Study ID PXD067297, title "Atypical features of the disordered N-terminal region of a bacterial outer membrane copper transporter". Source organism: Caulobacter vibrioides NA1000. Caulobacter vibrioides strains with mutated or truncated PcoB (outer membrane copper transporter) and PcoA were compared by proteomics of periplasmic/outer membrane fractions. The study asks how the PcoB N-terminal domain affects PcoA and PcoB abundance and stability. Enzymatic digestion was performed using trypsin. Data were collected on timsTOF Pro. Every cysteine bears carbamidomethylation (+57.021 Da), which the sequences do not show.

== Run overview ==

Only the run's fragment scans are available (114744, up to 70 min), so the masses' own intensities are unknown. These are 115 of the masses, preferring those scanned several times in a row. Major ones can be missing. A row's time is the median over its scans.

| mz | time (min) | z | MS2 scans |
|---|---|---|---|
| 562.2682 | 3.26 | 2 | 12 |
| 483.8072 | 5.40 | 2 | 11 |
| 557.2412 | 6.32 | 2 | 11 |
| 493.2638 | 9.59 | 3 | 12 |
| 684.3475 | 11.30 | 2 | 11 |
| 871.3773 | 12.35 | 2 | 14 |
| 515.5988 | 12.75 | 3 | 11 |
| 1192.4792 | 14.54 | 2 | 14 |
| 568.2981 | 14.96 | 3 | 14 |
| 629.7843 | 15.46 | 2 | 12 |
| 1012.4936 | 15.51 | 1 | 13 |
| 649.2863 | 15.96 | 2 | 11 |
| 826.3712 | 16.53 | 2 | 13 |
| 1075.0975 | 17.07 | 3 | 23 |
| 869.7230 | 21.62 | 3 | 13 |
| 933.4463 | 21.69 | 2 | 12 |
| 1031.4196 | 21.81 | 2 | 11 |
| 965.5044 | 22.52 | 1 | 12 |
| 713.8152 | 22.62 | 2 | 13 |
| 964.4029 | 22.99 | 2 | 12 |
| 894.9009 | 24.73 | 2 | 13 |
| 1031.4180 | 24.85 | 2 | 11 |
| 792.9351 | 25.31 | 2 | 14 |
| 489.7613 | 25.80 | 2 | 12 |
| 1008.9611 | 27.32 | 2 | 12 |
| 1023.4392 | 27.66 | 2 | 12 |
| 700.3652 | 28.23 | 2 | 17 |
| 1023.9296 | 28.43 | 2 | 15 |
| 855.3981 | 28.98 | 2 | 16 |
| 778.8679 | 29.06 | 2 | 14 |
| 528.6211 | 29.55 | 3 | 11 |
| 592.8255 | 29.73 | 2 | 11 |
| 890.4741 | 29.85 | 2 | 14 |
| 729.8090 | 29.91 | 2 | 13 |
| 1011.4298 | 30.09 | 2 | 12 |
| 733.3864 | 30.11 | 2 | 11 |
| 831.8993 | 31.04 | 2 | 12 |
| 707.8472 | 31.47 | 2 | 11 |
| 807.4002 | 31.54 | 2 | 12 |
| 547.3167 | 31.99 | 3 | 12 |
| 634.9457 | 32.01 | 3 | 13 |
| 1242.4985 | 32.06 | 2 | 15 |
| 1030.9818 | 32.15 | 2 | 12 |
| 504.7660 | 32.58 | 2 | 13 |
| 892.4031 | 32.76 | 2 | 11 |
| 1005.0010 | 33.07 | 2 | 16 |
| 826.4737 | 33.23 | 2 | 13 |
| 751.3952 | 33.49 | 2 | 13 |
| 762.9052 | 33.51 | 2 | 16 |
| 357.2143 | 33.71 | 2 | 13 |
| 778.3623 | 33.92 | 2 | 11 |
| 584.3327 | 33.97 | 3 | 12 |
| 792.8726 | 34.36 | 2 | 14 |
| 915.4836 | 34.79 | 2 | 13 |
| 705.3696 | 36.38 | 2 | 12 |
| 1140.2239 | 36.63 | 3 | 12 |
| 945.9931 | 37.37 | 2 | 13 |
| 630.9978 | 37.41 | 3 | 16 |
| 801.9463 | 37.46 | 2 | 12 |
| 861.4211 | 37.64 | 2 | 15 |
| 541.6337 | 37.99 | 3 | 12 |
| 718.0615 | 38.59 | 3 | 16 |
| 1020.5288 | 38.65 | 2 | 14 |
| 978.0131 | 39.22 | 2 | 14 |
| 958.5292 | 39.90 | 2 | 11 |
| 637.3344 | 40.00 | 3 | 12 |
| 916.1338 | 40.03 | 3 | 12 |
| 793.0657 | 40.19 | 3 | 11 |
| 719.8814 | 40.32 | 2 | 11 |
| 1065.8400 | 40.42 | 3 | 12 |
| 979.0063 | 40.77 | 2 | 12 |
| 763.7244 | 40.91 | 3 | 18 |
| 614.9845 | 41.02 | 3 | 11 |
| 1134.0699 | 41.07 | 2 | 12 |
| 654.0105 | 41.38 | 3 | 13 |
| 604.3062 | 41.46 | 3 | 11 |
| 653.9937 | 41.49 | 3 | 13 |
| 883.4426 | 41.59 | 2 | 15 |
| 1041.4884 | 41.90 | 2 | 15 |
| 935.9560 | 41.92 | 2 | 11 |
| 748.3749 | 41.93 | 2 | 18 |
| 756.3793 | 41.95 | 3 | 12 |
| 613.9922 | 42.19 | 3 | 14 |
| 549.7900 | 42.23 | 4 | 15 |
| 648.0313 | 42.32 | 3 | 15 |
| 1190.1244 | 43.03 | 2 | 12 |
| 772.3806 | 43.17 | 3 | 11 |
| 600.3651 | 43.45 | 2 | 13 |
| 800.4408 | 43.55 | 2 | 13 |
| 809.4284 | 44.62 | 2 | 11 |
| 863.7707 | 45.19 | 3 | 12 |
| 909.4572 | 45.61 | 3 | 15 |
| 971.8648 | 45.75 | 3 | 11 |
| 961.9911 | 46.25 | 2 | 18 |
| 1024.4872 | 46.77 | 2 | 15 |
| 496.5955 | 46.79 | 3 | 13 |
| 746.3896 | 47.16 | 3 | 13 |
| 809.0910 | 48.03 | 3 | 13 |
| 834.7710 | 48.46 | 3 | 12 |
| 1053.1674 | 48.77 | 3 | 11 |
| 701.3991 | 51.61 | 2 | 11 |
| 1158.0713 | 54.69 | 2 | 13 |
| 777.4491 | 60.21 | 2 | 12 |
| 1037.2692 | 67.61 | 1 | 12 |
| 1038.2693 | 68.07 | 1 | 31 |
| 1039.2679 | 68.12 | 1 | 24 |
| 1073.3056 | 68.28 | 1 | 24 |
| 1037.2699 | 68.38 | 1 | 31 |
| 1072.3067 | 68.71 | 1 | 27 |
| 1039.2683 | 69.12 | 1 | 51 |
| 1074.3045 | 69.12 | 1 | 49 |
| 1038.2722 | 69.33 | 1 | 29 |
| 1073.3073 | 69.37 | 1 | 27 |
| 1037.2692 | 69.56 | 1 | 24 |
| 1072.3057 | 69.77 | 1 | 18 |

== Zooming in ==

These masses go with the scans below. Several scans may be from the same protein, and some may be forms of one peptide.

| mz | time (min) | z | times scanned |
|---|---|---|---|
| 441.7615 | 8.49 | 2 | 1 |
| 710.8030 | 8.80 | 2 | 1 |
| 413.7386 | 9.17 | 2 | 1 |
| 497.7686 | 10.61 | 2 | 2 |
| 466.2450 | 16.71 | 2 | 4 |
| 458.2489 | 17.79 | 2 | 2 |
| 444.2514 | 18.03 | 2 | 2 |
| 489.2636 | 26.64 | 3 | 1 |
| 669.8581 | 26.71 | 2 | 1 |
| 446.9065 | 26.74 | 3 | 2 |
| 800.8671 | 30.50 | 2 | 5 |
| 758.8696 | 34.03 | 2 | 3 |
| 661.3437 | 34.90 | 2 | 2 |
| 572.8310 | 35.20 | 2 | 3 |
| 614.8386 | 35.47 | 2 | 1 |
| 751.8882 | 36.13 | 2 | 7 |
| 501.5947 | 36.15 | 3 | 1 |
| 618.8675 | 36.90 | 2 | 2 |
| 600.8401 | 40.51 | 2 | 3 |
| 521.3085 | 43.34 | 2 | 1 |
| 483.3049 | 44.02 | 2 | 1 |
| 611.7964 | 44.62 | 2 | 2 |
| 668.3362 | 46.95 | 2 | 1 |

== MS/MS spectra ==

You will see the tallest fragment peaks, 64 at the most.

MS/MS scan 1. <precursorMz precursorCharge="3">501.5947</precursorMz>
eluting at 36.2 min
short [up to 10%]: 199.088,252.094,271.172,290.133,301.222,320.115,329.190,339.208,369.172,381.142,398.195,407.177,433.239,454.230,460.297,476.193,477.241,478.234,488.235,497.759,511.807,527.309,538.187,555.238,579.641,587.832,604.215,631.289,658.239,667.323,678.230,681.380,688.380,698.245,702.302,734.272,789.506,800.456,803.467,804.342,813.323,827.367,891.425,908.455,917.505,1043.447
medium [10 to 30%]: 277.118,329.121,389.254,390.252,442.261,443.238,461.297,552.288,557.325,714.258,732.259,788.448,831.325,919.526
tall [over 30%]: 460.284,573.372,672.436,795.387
Likeliest peptide: EEEGETGVVLATIR [strong]
Protein: Uncharacterized protein (CCNA_03559, A0A0H3CDE6)
Annotated peaks: y3 at 389.254, y4 at 460.284, y5 at 573.372, y6 at 672.436, b7 at 732.259, b8 at 831.325, y2-NH3 at 271.172, b7-H2O at 714.258, b8-H2O at 813.323

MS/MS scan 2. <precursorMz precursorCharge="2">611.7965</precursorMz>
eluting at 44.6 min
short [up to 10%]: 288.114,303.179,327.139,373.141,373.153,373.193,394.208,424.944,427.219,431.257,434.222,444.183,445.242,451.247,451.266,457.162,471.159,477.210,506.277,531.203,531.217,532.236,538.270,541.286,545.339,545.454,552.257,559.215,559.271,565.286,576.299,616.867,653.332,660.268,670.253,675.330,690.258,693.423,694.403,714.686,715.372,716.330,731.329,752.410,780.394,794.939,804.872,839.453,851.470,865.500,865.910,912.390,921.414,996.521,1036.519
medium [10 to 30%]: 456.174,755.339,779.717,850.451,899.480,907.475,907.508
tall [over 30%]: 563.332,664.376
Likeliest peptide: DAEGWTLFGAR [very strong]
Protein: Myo-inositol catabolism protein IolE (iolE, A0A0H3C7Q5)
Annotated peaks: y3 at 303.179, y5 at 563.332, y6 at 664.376, y7 at 850.451, y8 at 907.475, y9 at 1036.519, b4 at 373.141, b5 at 559.215, b6 at 660.268, y8-H2O++ at 445.242, b7-H2O at 755.339, a3 at 288.114, a5 at 531.217, int(EGW) at 373.153

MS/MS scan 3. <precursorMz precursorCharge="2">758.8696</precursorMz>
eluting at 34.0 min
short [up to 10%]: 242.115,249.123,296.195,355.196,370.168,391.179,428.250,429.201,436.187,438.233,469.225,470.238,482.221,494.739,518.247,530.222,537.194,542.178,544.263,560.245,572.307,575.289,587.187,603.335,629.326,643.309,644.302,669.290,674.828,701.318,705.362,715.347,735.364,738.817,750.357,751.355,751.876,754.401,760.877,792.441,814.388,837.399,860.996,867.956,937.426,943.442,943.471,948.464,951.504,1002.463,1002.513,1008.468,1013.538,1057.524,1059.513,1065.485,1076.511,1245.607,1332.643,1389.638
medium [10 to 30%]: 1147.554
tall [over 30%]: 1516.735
Likeliest peptide: SPGQAQLMEAIDEK [very strong]
Protein: PhoH-like protein (CCNA_02727, A0A0H3C9V0)
Annotated peaks: y3 at 391.179, y8 at 948.464, y9 at 1076.511, y10 at 1147.554, y12 at 1332.643, y13++ at 715.347, b3 at 242.115, b4 at 370.168, p-NH3++ at 750.357

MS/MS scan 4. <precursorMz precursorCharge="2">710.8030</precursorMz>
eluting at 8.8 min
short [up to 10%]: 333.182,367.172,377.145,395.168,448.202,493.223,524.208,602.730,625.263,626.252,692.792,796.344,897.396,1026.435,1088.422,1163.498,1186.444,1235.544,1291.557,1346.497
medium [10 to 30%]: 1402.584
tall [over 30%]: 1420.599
Likeliest peptide: EGAHETGQYDDAK [very strong]
Protein: PhoH-like protein (CCNA_02727, A0A0H3C9V0)
Annotated peaks: y3 at 333.182, y4 at 448.202, y7 at 796.344, y8 at 897.396, y9 at 1026.435, y10 at 1163.498, y12 at 1291.557, b4 at 395.168, b5 at 524.208, b6 at 625.263, b10 at 1088.422, b11-NH3 at 1186.444, a4 at 367.172, p at 1420.599

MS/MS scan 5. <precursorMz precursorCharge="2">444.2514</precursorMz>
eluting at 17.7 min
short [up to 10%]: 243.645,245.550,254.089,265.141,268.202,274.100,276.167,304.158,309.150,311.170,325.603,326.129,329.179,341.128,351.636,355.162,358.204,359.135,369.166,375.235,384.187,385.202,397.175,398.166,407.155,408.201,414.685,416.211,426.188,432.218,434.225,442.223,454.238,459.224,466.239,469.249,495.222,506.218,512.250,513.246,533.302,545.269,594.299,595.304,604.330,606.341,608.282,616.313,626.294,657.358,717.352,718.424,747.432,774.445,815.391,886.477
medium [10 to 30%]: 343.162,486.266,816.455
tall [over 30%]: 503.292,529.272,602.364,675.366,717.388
Likeliest peptide: AVDVQVTR [very strong]
Protein: Two-component response regulator petR (CCNA_03026, A0A0H3CC56)
Annotated peaks: y2 at 276.167, y3 at 375.235, y4 at 503.292, y5 at 602.364, y6 at 717.388, y7 at 816.455, b4 at 385.202, y3-NH3 at 358.204, y4-NH3 at 486.266, b6-NH3 at 595.304, int(QVT-H2O) at 311.170, int(QVT) at 329.179, int(DVQ) at 343.162

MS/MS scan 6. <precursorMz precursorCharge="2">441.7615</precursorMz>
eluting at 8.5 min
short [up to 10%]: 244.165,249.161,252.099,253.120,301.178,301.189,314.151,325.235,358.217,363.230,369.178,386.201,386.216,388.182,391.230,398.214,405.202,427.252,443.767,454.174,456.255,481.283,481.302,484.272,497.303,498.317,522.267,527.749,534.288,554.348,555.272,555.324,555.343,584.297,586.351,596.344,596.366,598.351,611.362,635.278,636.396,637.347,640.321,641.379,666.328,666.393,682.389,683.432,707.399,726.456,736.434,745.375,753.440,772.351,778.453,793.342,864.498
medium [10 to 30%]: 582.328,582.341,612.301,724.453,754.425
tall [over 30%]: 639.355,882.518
Likeliest peptide: SAARPVGPK [strong]
Protein: Two-component response regulator petR (CCNA_03026, A0A0H3CC56)
Annotated peaks: y2 at 244.165, y3 at 301.189, y5 at 497.303, y5++ at 249.161, y7 at 724.453, b4 at 386.216, b6 at 582.341, b7 at 639.355, y6-NH3 at 636.396, y8-NH3 at 778.453, a6 at 554.348, a7 at 611.362, p at 882.518

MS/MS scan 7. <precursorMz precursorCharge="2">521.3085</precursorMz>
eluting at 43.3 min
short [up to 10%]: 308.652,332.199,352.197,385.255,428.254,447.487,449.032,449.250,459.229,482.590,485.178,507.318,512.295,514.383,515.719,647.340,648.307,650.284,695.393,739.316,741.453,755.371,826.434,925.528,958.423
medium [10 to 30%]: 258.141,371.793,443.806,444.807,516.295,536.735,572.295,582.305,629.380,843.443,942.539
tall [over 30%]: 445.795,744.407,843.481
Likeliest peptide: VVVDLMPLR [very strong]
Protein: Trans-feruloyl-CoA hydratase (CCNA_02484, A0A0H3C972)
Annotated peaks: y3 at 385.255, y4 at 516.295, y5 at 629.380, y6 at 744.407, y7 at 843.481, y8 at 942.539, int(VDLM) at 459.229

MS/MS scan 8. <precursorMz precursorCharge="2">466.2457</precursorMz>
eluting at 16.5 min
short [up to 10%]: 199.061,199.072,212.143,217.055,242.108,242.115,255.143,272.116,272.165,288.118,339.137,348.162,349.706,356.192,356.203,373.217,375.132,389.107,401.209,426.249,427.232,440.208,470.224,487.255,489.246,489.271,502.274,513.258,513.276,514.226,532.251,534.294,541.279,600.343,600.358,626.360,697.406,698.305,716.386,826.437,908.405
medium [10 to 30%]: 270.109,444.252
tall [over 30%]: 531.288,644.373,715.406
Likeliest peptide: DTALSATPR [very strong]
Protein: Myo-inositol catabolism protein IolE (iolE, A0A0H3C7Q5)
Annotated peaks: y3 at 373.217, y4 at 444.252, y5 at 531.288, y6 at 644.373, y7 at 715.406, b3 at 288.118, b4 at 401.209, y2-NH3 at 255.143, y3-NH3 at 356.192, y4-H2O at 426.249, y4-NH3 at 427.232, y5-H2O at 513.276, y6-H2O at 626.360, y7-H2O at 697.406, b2-H2O at 199.072, b3-H2O at 270.109, b5-H2O at 470.224

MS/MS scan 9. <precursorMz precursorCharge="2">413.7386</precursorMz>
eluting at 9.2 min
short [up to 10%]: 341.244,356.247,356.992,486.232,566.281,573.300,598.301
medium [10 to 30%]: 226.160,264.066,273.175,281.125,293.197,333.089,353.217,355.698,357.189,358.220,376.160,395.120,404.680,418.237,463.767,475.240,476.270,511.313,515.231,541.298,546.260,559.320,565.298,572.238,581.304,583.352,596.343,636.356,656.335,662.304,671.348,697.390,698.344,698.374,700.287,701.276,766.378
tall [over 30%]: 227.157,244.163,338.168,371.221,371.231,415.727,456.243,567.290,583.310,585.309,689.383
Likeliest peptide: KIEPDPK [strong]
Protein: Two-component response regulator petR (CCNA_03026, A0A0H3CC56)
Annotated peaks: y2 at 244.163, y4 at 456.243, y6 at 698.374, b3 at 371.231, b5 at 583.310, b3-H2O at 353.217, b5-H2O at 565.298, b5-NH3 at 566.281

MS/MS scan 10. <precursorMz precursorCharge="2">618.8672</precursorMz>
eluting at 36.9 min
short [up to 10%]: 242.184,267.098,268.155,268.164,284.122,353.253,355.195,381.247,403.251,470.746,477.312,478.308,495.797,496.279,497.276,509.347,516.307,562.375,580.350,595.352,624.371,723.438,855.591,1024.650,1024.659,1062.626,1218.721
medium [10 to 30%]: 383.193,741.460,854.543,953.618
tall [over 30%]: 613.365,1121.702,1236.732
Likeliest peptide: DPAVLKPLLDR [very strong]
Protein: Myo-inositol catabolism protein IolE (iolE, A0A0H3C7Q5)
Annotated peaks: y4 at 516.307, y5 at 613.365, y6 at 741.460, y7 at 854.543, y8 at 953.618, y8++ at 477.312, y9 at 1024.650, y10 at 1121.702, b3 at 284.122, b4 at 383.193, b5 at 496.279, b6 at 624.371, b10 at 1062.626, y5-H2O at 595.352, a4 at 355.195, p at 1236.732, int(LK) at 242.184, int(PAV) at 268.164, int(PAVL) at 381.247, int(PAVLK) at 509.347

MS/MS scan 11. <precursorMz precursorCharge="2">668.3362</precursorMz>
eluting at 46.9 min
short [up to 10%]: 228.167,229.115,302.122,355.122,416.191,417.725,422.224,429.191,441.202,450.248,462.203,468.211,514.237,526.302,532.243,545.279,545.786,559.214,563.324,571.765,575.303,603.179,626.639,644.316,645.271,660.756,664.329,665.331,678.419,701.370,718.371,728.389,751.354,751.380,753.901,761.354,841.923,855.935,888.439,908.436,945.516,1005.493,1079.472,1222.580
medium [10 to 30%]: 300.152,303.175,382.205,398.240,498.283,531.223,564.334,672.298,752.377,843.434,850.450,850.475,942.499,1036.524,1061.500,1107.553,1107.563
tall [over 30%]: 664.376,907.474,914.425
Compared with scan 2, the neutral mass is about 113.08 Da heavier. Recurring here: that scan's y3, y5, y6, y7, y8 and y9. Shifted by that mass: that scan's b5 to 672.298 (b6 here).
Likeliest peptide: LDAEGWTLFGAR [very strong]
Protein: Myo-inositol catabolism protein IolE (iolE, A0A0H3C7Q5)
Annotated peaks: y3 at 303.175, y4 at 450.248, y5 at 563.324, y6 at 664.376, y7 at 850.450, y8 at 907.474, y9 at 1036.524, y10 at 1107.563, y11 at 1222.580, b2 at 229.115, b3 at 300.152, b4 at 429.191, b6 at 672.298, y10-H2O++ at 545.279, b5-H2O at 468.211
Probably mixed in: AFGPATVGAAVFYSPEYAGK [z=3] - y6 at 664.329, y7 at 751.354, b10 at 843.434, y8 at 914.425, b11 at 942.499

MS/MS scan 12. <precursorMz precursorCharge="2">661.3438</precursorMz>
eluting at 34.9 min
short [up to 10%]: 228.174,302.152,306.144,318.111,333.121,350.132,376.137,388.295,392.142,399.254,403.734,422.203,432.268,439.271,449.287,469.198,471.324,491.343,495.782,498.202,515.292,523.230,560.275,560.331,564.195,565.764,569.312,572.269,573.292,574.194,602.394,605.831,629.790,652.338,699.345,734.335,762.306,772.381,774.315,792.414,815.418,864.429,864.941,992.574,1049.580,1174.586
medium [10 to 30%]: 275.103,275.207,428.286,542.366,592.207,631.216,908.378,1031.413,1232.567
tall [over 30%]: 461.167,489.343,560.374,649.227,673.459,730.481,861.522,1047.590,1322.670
Likeliest peptide: [-17.0265]-QYGEMGLATLKK [very strong]
Protein: Myo-inositol catabolism protein IolE (iolE, A0A0H3C7Q5)
Annotated peaks: y2 at 275.207, y3 at 388.295, y4 at 489.343, y5 at 560.374, y6 at 673.459, y7 at 730.481, y8 at 861.522, y9++ at 495.782, y10 at 1047.590, y11++ at 605.831, b2 at 275.103, b4 at 461.167, b5 at 592.207, b6 at 649.227, b7 at 762.306, y4-H2O at 471.324, y5-H2O at 542.366, y10-H2O++ at 515.292, b5-H2O at 574.194, b6-H2O at 631.216, p-H2O++ at 652.338, int(MGL) at 302.152, int(GEM) at 318.111, int(YGE) at 350.132

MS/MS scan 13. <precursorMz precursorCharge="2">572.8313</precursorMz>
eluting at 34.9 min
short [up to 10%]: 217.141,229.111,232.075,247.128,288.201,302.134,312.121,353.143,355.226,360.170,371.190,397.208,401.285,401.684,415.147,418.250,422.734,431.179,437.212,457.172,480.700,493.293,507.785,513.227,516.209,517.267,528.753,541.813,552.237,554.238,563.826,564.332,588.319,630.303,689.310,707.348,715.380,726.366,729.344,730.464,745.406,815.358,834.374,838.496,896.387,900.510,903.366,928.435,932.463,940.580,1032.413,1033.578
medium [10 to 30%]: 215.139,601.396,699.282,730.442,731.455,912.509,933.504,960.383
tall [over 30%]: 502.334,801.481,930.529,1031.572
Likeliest peptide: ITEAEVTLLR [very strong]
Protein: Two-component response regulator petR (CCNA_03026, A0A0H3CC56)
Annotated peaks: y2 at 288.201, y3 at 401.285, y4 at 502.334, y5 at 601.396, y6 at 730.442, y7 at 801.481, y8 at 930.529, y9 at 1031.572, b2 at 215.139, y8-H2O at 912.509, b4-H2O at 397.208, b7-H2O at 726.366, p-H2O++ at 563.826, int(TEA) at 302.134, int(TEAE) at 431.179
Probably mixed in: IAGGFM[+15.9949]DFDR [z=2] - y3 at 437.212, y4 at 552.237, y7 at 903.366, y8 at 960.383

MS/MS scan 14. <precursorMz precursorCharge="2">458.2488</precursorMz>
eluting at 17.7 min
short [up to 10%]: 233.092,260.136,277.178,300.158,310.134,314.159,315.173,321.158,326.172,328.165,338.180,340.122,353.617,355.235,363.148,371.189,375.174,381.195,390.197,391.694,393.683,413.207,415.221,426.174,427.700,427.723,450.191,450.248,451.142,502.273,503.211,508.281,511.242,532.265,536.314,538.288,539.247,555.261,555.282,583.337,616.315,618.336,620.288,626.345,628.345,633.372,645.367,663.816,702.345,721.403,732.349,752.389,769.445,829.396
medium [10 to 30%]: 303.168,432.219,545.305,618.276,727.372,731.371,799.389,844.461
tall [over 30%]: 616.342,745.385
Likeliest peptide: AVEALEAGR [very strong]
Protein: PhoH-like protein (CCNA_02727, A0A0H3C9V0)
Annotated peaks: y4 at 432.219, y5 at 545.305, y6 at 616.342, y7 at 745.385, y8 at 844.461, b3 at 300.158, b4 at 371.189, y7-H2O at 727.372

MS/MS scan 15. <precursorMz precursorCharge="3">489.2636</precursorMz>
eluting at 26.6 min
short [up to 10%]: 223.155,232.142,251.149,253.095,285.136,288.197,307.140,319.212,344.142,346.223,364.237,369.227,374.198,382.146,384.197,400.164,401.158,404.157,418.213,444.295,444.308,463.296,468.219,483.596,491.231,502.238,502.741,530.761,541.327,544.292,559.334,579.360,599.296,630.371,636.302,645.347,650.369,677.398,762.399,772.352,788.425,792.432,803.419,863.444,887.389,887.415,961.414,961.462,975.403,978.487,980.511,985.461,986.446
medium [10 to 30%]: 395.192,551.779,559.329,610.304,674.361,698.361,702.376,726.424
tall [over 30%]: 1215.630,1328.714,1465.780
Likeliest peptide: HLLVVDDDDRLR [very strong]
Protein: Two-component response regulator petR (CCNA_03026, A0A0H3CC56)
Annotated peaks: y2 at 288.197, y3 at 444.308, y4 at 559.329, y5 at 674.361, y6++ at 395.192, y8++ at 502.238, y9++ at 551.779, y10 at 1215.630, y11 at 1328.714, b2 at 251.149, b3 at 364.237, b4 at 463.296, b6 at 677.398, b7 at 792.432, y4-H2O at 541.327, y6-NH3 at 772.352, y7-NH3 at 887.389, y8-H2O at 985.461, y8-NH3 at 986.446, b3-H2O at 346.223, b9-H2O++ at 502.741, a2 at 223.155, p-NH3+++ at 483.596, p at 1465.780

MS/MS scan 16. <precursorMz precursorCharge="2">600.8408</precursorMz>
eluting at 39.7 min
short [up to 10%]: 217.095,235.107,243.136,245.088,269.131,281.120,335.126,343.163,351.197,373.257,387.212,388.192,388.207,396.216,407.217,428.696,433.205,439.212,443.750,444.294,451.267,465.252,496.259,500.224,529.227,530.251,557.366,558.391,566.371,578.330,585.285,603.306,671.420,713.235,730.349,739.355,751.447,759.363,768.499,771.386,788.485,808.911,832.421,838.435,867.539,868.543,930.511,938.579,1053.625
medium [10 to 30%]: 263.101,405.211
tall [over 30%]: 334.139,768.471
Likeliest peptide: FDAVPNIAVVR [very strong]
Protein: PhoH-like protein (CCNA_02727, A0A0H3C9V0)
Annotated peaks: y3 at 373.257, y4 at 444.294, y5 at 557.366, y6 at 671.420, y7 at 768.471, y8 at 867.539, y9 at 938.579, y10 at 1053.625, b2 at 263.101, b3 at 334.139, b4 at 433.205, b5 at 530.251, y7-NH3 at 751.447, b2-H2O at 245.088, a2 at 235.107, a4 at 405.211, y8 13C at 868.543

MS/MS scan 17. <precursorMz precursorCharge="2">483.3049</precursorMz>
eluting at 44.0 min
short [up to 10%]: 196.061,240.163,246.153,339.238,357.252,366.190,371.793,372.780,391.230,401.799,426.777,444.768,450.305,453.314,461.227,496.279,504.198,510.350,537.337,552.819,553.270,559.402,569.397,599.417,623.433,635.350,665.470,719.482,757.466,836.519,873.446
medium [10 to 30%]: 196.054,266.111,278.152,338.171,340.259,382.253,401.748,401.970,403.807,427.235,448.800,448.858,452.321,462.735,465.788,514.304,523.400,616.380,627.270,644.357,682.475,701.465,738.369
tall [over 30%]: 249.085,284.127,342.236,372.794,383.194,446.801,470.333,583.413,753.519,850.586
Relative to scan 10, this peptide measures about 271.12 Da lighter. Recurring here: scan 10's b3, b4 and b5. Shifted by that mass: scan 10's y5 to 342.236 (y3 here), y6 to 470.333 (y4 here), y7 to 583.413 (y5 here), y9 to 753.519 (y7 here), y10 to 850.586 (y8 here).
Likeliest peptide: DPAVLKPLL [very strong]
Protein: Myo-inositol catabolism protein IolE (iolE, A0A0H3C7Q5)
Annotated peaks: y3 at 342.236, y4 at 470.333, y5 at 583.413, y6 at 682.475, y7 at 753.519, y8 at 850.586, b3 at 284.127, b4 at 383.194, b5 at 496.279, y4-H2O at 452.321, y4-NH3 at 453.314, y6-NH3 at 665.470, b3-H2O at 266.111, int(LKP) at 339.238

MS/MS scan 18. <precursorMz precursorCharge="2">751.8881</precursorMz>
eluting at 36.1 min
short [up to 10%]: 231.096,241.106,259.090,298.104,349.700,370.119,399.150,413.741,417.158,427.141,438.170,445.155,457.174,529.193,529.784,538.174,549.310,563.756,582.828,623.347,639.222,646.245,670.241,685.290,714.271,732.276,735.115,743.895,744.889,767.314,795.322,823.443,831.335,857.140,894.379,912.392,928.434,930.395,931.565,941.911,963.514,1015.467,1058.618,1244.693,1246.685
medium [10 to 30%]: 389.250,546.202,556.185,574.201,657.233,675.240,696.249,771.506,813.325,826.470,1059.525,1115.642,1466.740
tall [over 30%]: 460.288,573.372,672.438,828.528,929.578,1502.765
The same neutral mass as scan 1, in a different charge state and at about the same time. Shared peaks include scan 1's b7, b8, y3, y4, y5 and y6.
Likeliest peptide: EEEGETGVVLATIR [very strong]
Protein: Uncharacterized protein (CCNA_03559, A0A0H3CDE6)
Annotated peaks: y3 at 389.250, y4 at 460.288, y5 at 573.372, y6 at 672.438, y7 at 771.506, y8 at 828.528, y9 at 929.578, y10 at 1058.618, y11 at 1115.642, y12 at 1244.693, b2 at 259.090, b4 at 445.155, b5 at 574.201, b6 at 675.240, b7 at 732.276, b8 at 831.335, b9 at 930.395, y11-H2O++ at 549.310, b3-H2O at 370.119, b4-H2O at 427.141, b5-H2O at 556.185, b6-H2O at 657.233, b8-H2O at 813.325, b9-H2O at 912.392, a2 at 231.096, a4 at 417.158, a5 at 546.202, p at 1502.765

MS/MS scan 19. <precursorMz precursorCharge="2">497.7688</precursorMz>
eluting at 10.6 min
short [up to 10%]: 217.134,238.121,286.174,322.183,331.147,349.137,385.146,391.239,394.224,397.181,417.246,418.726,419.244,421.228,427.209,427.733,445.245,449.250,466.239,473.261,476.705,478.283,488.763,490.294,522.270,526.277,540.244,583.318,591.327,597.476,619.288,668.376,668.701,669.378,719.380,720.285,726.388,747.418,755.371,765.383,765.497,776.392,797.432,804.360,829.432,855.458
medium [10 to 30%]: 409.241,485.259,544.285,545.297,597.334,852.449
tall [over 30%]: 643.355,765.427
Likeliest peptide: AASPALHAEK [very strong]
Protein: Acylamino-acid-releasing enzyme (CCNA_03839, A0A0H3CEH6)
Annotated peaks: y5 at 597.334, y6 at 668.376, y7 at 765.427, y8 at 852.449, b8 at 719.380, y4-H2O at 466.239, y7-H2O at 747.418, p-H2O++ at 488.763

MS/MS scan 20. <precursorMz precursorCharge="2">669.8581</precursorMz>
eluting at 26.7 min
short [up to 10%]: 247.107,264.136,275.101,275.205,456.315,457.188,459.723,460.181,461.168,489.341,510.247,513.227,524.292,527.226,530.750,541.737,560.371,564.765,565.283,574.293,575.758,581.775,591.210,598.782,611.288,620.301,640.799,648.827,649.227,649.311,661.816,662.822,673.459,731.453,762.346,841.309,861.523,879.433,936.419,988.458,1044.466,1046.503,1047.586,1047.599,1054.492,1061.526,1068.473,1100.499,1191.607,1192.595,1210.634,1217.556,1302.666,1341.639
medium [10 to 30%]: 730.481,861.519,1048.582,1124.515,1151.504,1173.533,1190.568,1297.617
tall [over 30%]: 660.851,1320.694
Compared with scan 12, this peptide measures about 17.03 Da heavier. Shared peaks include that scan's y2, y4, y5, y6, y7, y8 and y10.
Likeliest peptide: QYGEMGLATLKK [very strong]
Protein: Myo-inositol catabolism protein IolE (iolE, A0A0H3C7Q5)
Annotated peaks: y2 at 275.205, y4 at 489.341, y5 at 560.371, y6 at 673.459, y7 at 730.481, y8 at 861.523, y10 at 1047.586, y10++ at 524.292, y11 at 1210.634, b11 at 1192.595, b2-NH3 at 275.101, b4-H2O at 460.181, b4-NH3 at 461.168, b6-NH3 at 649.227, b10-H2O at 1046.503, a2 at 264.136, p-H2O++ at 660.851

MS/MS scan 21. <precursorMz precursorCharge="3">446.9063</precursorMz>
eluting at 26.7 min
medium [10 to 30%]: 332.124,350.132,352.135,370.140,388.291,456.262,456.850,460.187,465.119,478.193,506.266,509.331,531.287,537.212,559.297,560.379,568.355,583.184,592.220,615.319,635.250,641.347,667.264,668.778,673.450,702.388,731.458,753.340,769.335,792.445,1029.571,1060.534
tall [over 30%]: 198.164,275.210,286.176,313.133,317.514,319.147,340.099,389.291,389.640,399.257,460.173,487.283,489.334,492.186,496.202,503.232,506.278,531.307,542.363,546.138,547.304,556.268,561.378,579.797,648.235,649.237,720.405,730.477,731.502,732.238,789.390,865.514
Same neutral mass as scan 20, at another charge and at about the same time. Recurring here: that scan's y2, y4, y5, y6 and y7.
Likeliest peptide: QYGEMGLATLKK [very strong]
Protein: Myo-inositol catabolism protein IolE (iolE, A0A0H3C7Q5)
Annotated peaks: y2 at 275.210, y3 at 388.291, y4 at 489.334, y5 at 560.379, y6 at 673.450, y7 at 730.477, b4 at 478.193, y5-H2O at 542.363, y10-H2O at 1029.571, b3-NH3 at 332.124, b4-H2O at 460.187, b6-H2O at 648.235, b6-NH3 at 649.237, int(LAT) at 286.176, int(YGE) at 350.132, int(LATL) at 399.257

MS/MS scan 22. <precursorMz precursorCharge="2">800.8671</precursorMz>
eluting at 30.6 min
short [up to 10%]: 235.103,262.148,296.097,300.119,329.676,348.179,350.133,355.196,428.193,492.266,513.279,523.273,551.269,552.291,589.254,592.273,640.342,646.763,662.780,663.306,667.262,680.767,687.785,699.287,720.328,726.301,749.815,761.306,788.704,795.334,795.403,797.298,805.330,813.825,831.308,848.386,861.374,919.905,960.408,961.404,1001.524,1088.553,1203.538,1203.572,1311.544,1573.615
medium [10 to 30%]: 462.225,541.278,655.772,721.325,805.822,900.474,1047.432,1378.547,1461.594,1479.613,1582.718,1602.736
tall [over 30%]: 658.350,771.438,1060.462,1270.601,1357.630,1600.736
Likeliest peptide: GWSPLPQDGAASGDSR [very strong]
Protein: PhoH-like protein (CCNA_02727, A0A0H3C9V0)
Annotated peaks: y2 at 262.148, y6 at 592.273, y7 at 663.306, y8 at 720.328, y11 at 1060.462, y13 at 1270.601, y14 at 1357.630, b4 at 428.193, b5 at 541.278, b5-H2O at 523.273, a5 at 513.279, p at 1600.736

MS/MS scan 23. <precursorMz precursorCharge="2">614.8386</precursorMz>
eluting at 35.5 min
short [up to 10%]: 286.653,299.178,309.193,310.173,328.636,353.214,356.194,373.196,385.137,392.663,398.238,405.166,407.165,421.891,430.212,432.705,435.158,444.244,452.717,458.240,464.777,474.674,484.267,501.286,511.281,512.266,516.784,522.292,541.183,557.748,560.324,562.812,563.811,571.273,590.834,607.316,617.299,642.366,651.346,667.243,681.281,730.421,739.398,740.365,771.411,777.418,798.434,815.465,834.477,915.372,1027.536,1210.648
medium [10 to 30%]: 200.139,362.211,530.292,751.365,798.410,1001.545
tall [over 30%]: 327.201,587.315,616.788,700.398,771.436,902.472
Likeliest peptide: NLVMALGPAGTGK [very strong]
Protein: PhoH-like protein (CCNA_02727, A0A0H3C9V0)
Annotated peaks: y6 at 530.292, y7 at 587.315, y8 at 700.398, y9 at 771.436, y10 at 902.472, y11 at 1001.545, b3 at 327.201, b4 at 458.240, b6 at 642.366, b3-H2O at 309.193, b3-NH3 at 310.173, a2 at 200.139

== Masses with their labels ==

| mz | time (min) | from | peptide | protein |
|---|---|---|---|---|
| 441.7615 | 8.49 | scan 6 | SAARPVGPK | Two-component response regulator petR (A0A0H3CC56) |
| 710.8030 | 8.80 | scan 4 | EGAHETGQYDDAK | PhoH-like protein (A0A0H3C9V0) |
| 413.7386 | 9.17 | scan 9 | KIEPDPK | Two-component response regulator petR (A0A0H3CC56) |
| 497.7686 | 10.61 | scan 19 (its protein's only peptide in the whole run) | AASPALHAEK | Acylamino-acid-releasing enzyme (A0A0H3CEH6) (rests on one peptide) |
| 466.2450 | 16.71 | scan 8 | DTALSATPR | iolE |
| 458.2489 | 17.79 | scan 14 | AVEALEAGR | PhoH-like protein (A0A0H3C9V0) |
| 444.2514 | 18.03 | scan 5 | AVDVQVTR | Two-component response regulator petR (A0A0H3CC56) |
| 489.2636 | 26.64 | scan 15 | HLLVVDDDDRLR | Two-component response regulator petR (A0A0H3CC56) |
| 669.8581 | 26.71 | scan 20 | QYGEMGLATLKK | iolE |
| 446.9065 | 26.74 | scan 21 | QYGEMGLATLKK | iolE |
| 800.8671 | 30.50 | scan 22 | GWSPLPQDGAASGDSR | PhoH-like protein (A0A0H3C9V0) |
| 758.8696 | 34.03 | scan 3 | SPGQAQLMEAIDEK | PhoH-like protein (A0A0H3C9V0) |
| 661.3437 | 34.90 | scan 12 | [-17.0265]-QYGEMGLATLKK | iolE |
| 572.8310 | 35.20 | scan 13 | ITEAEVTLLR | Two-component response regulator petR (A0A0H3CC56) |
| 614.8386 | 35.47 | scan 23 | NLVMALGPAGTGK | PhoH-like protein (A0A0H3C9V0) |
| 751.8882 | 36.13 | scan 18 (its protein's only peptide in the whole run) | EEEGETGVVLATIR | Uncharacterized protein (A0A0H3CDE6) (rests on one peptide) |
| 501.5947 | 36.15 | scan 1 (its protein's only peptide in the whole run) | EEEGETGVVLATIR | Uncharacterized protein (A0A0H3CDE6) (rests on one peptide) |
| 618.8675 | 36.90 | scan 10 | DPAVLKPLLDR | iolE |
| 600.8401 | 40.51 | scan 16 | FDAVPNIAVVR | PhoH-like protein (A0A0H3C9V0) |
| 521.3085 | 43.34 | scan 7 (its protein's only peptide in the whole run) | VVVDLMPLR | Trans-feruloyl-CoA hydratase (A0A0H3C972) (rests on one peptide) |
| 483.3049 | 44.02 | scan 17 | DPAVLKPLL | iolE |
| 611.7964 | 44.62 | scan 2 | DAEGWTLFGAR | iolE |
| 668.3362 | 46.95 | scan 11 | LDAEGWTLFGAR | iolE |

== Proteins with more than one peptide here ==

- Scans 2, 8, 10, 11, 12, 17, 20 and 21: 6 peptides of Myo-inositol catabolism protein IolE (iolE, A0A0H3C7Q5). These scans cover residues 50-60, 115-135 and 278-289 of its 299 residues.
- Scans 3, 4, 14, 16, 22 and 23: 6 peptides of PhoH-like protein (CCNA_02727, A0A0H3C9V0). These scans cover residues 16-28, 38-53, 65-91, 99-107 and 233-243 of its 262 residues.
- Scans 5, 6, 9, 13 and 15: 5 peptides of Two-component response regulator petR (CCNA_03026, A0A0H3CC56). These scans cover residues 10-21, 130-138, 163-172, 198-205 and 209-215 of its 233 residues.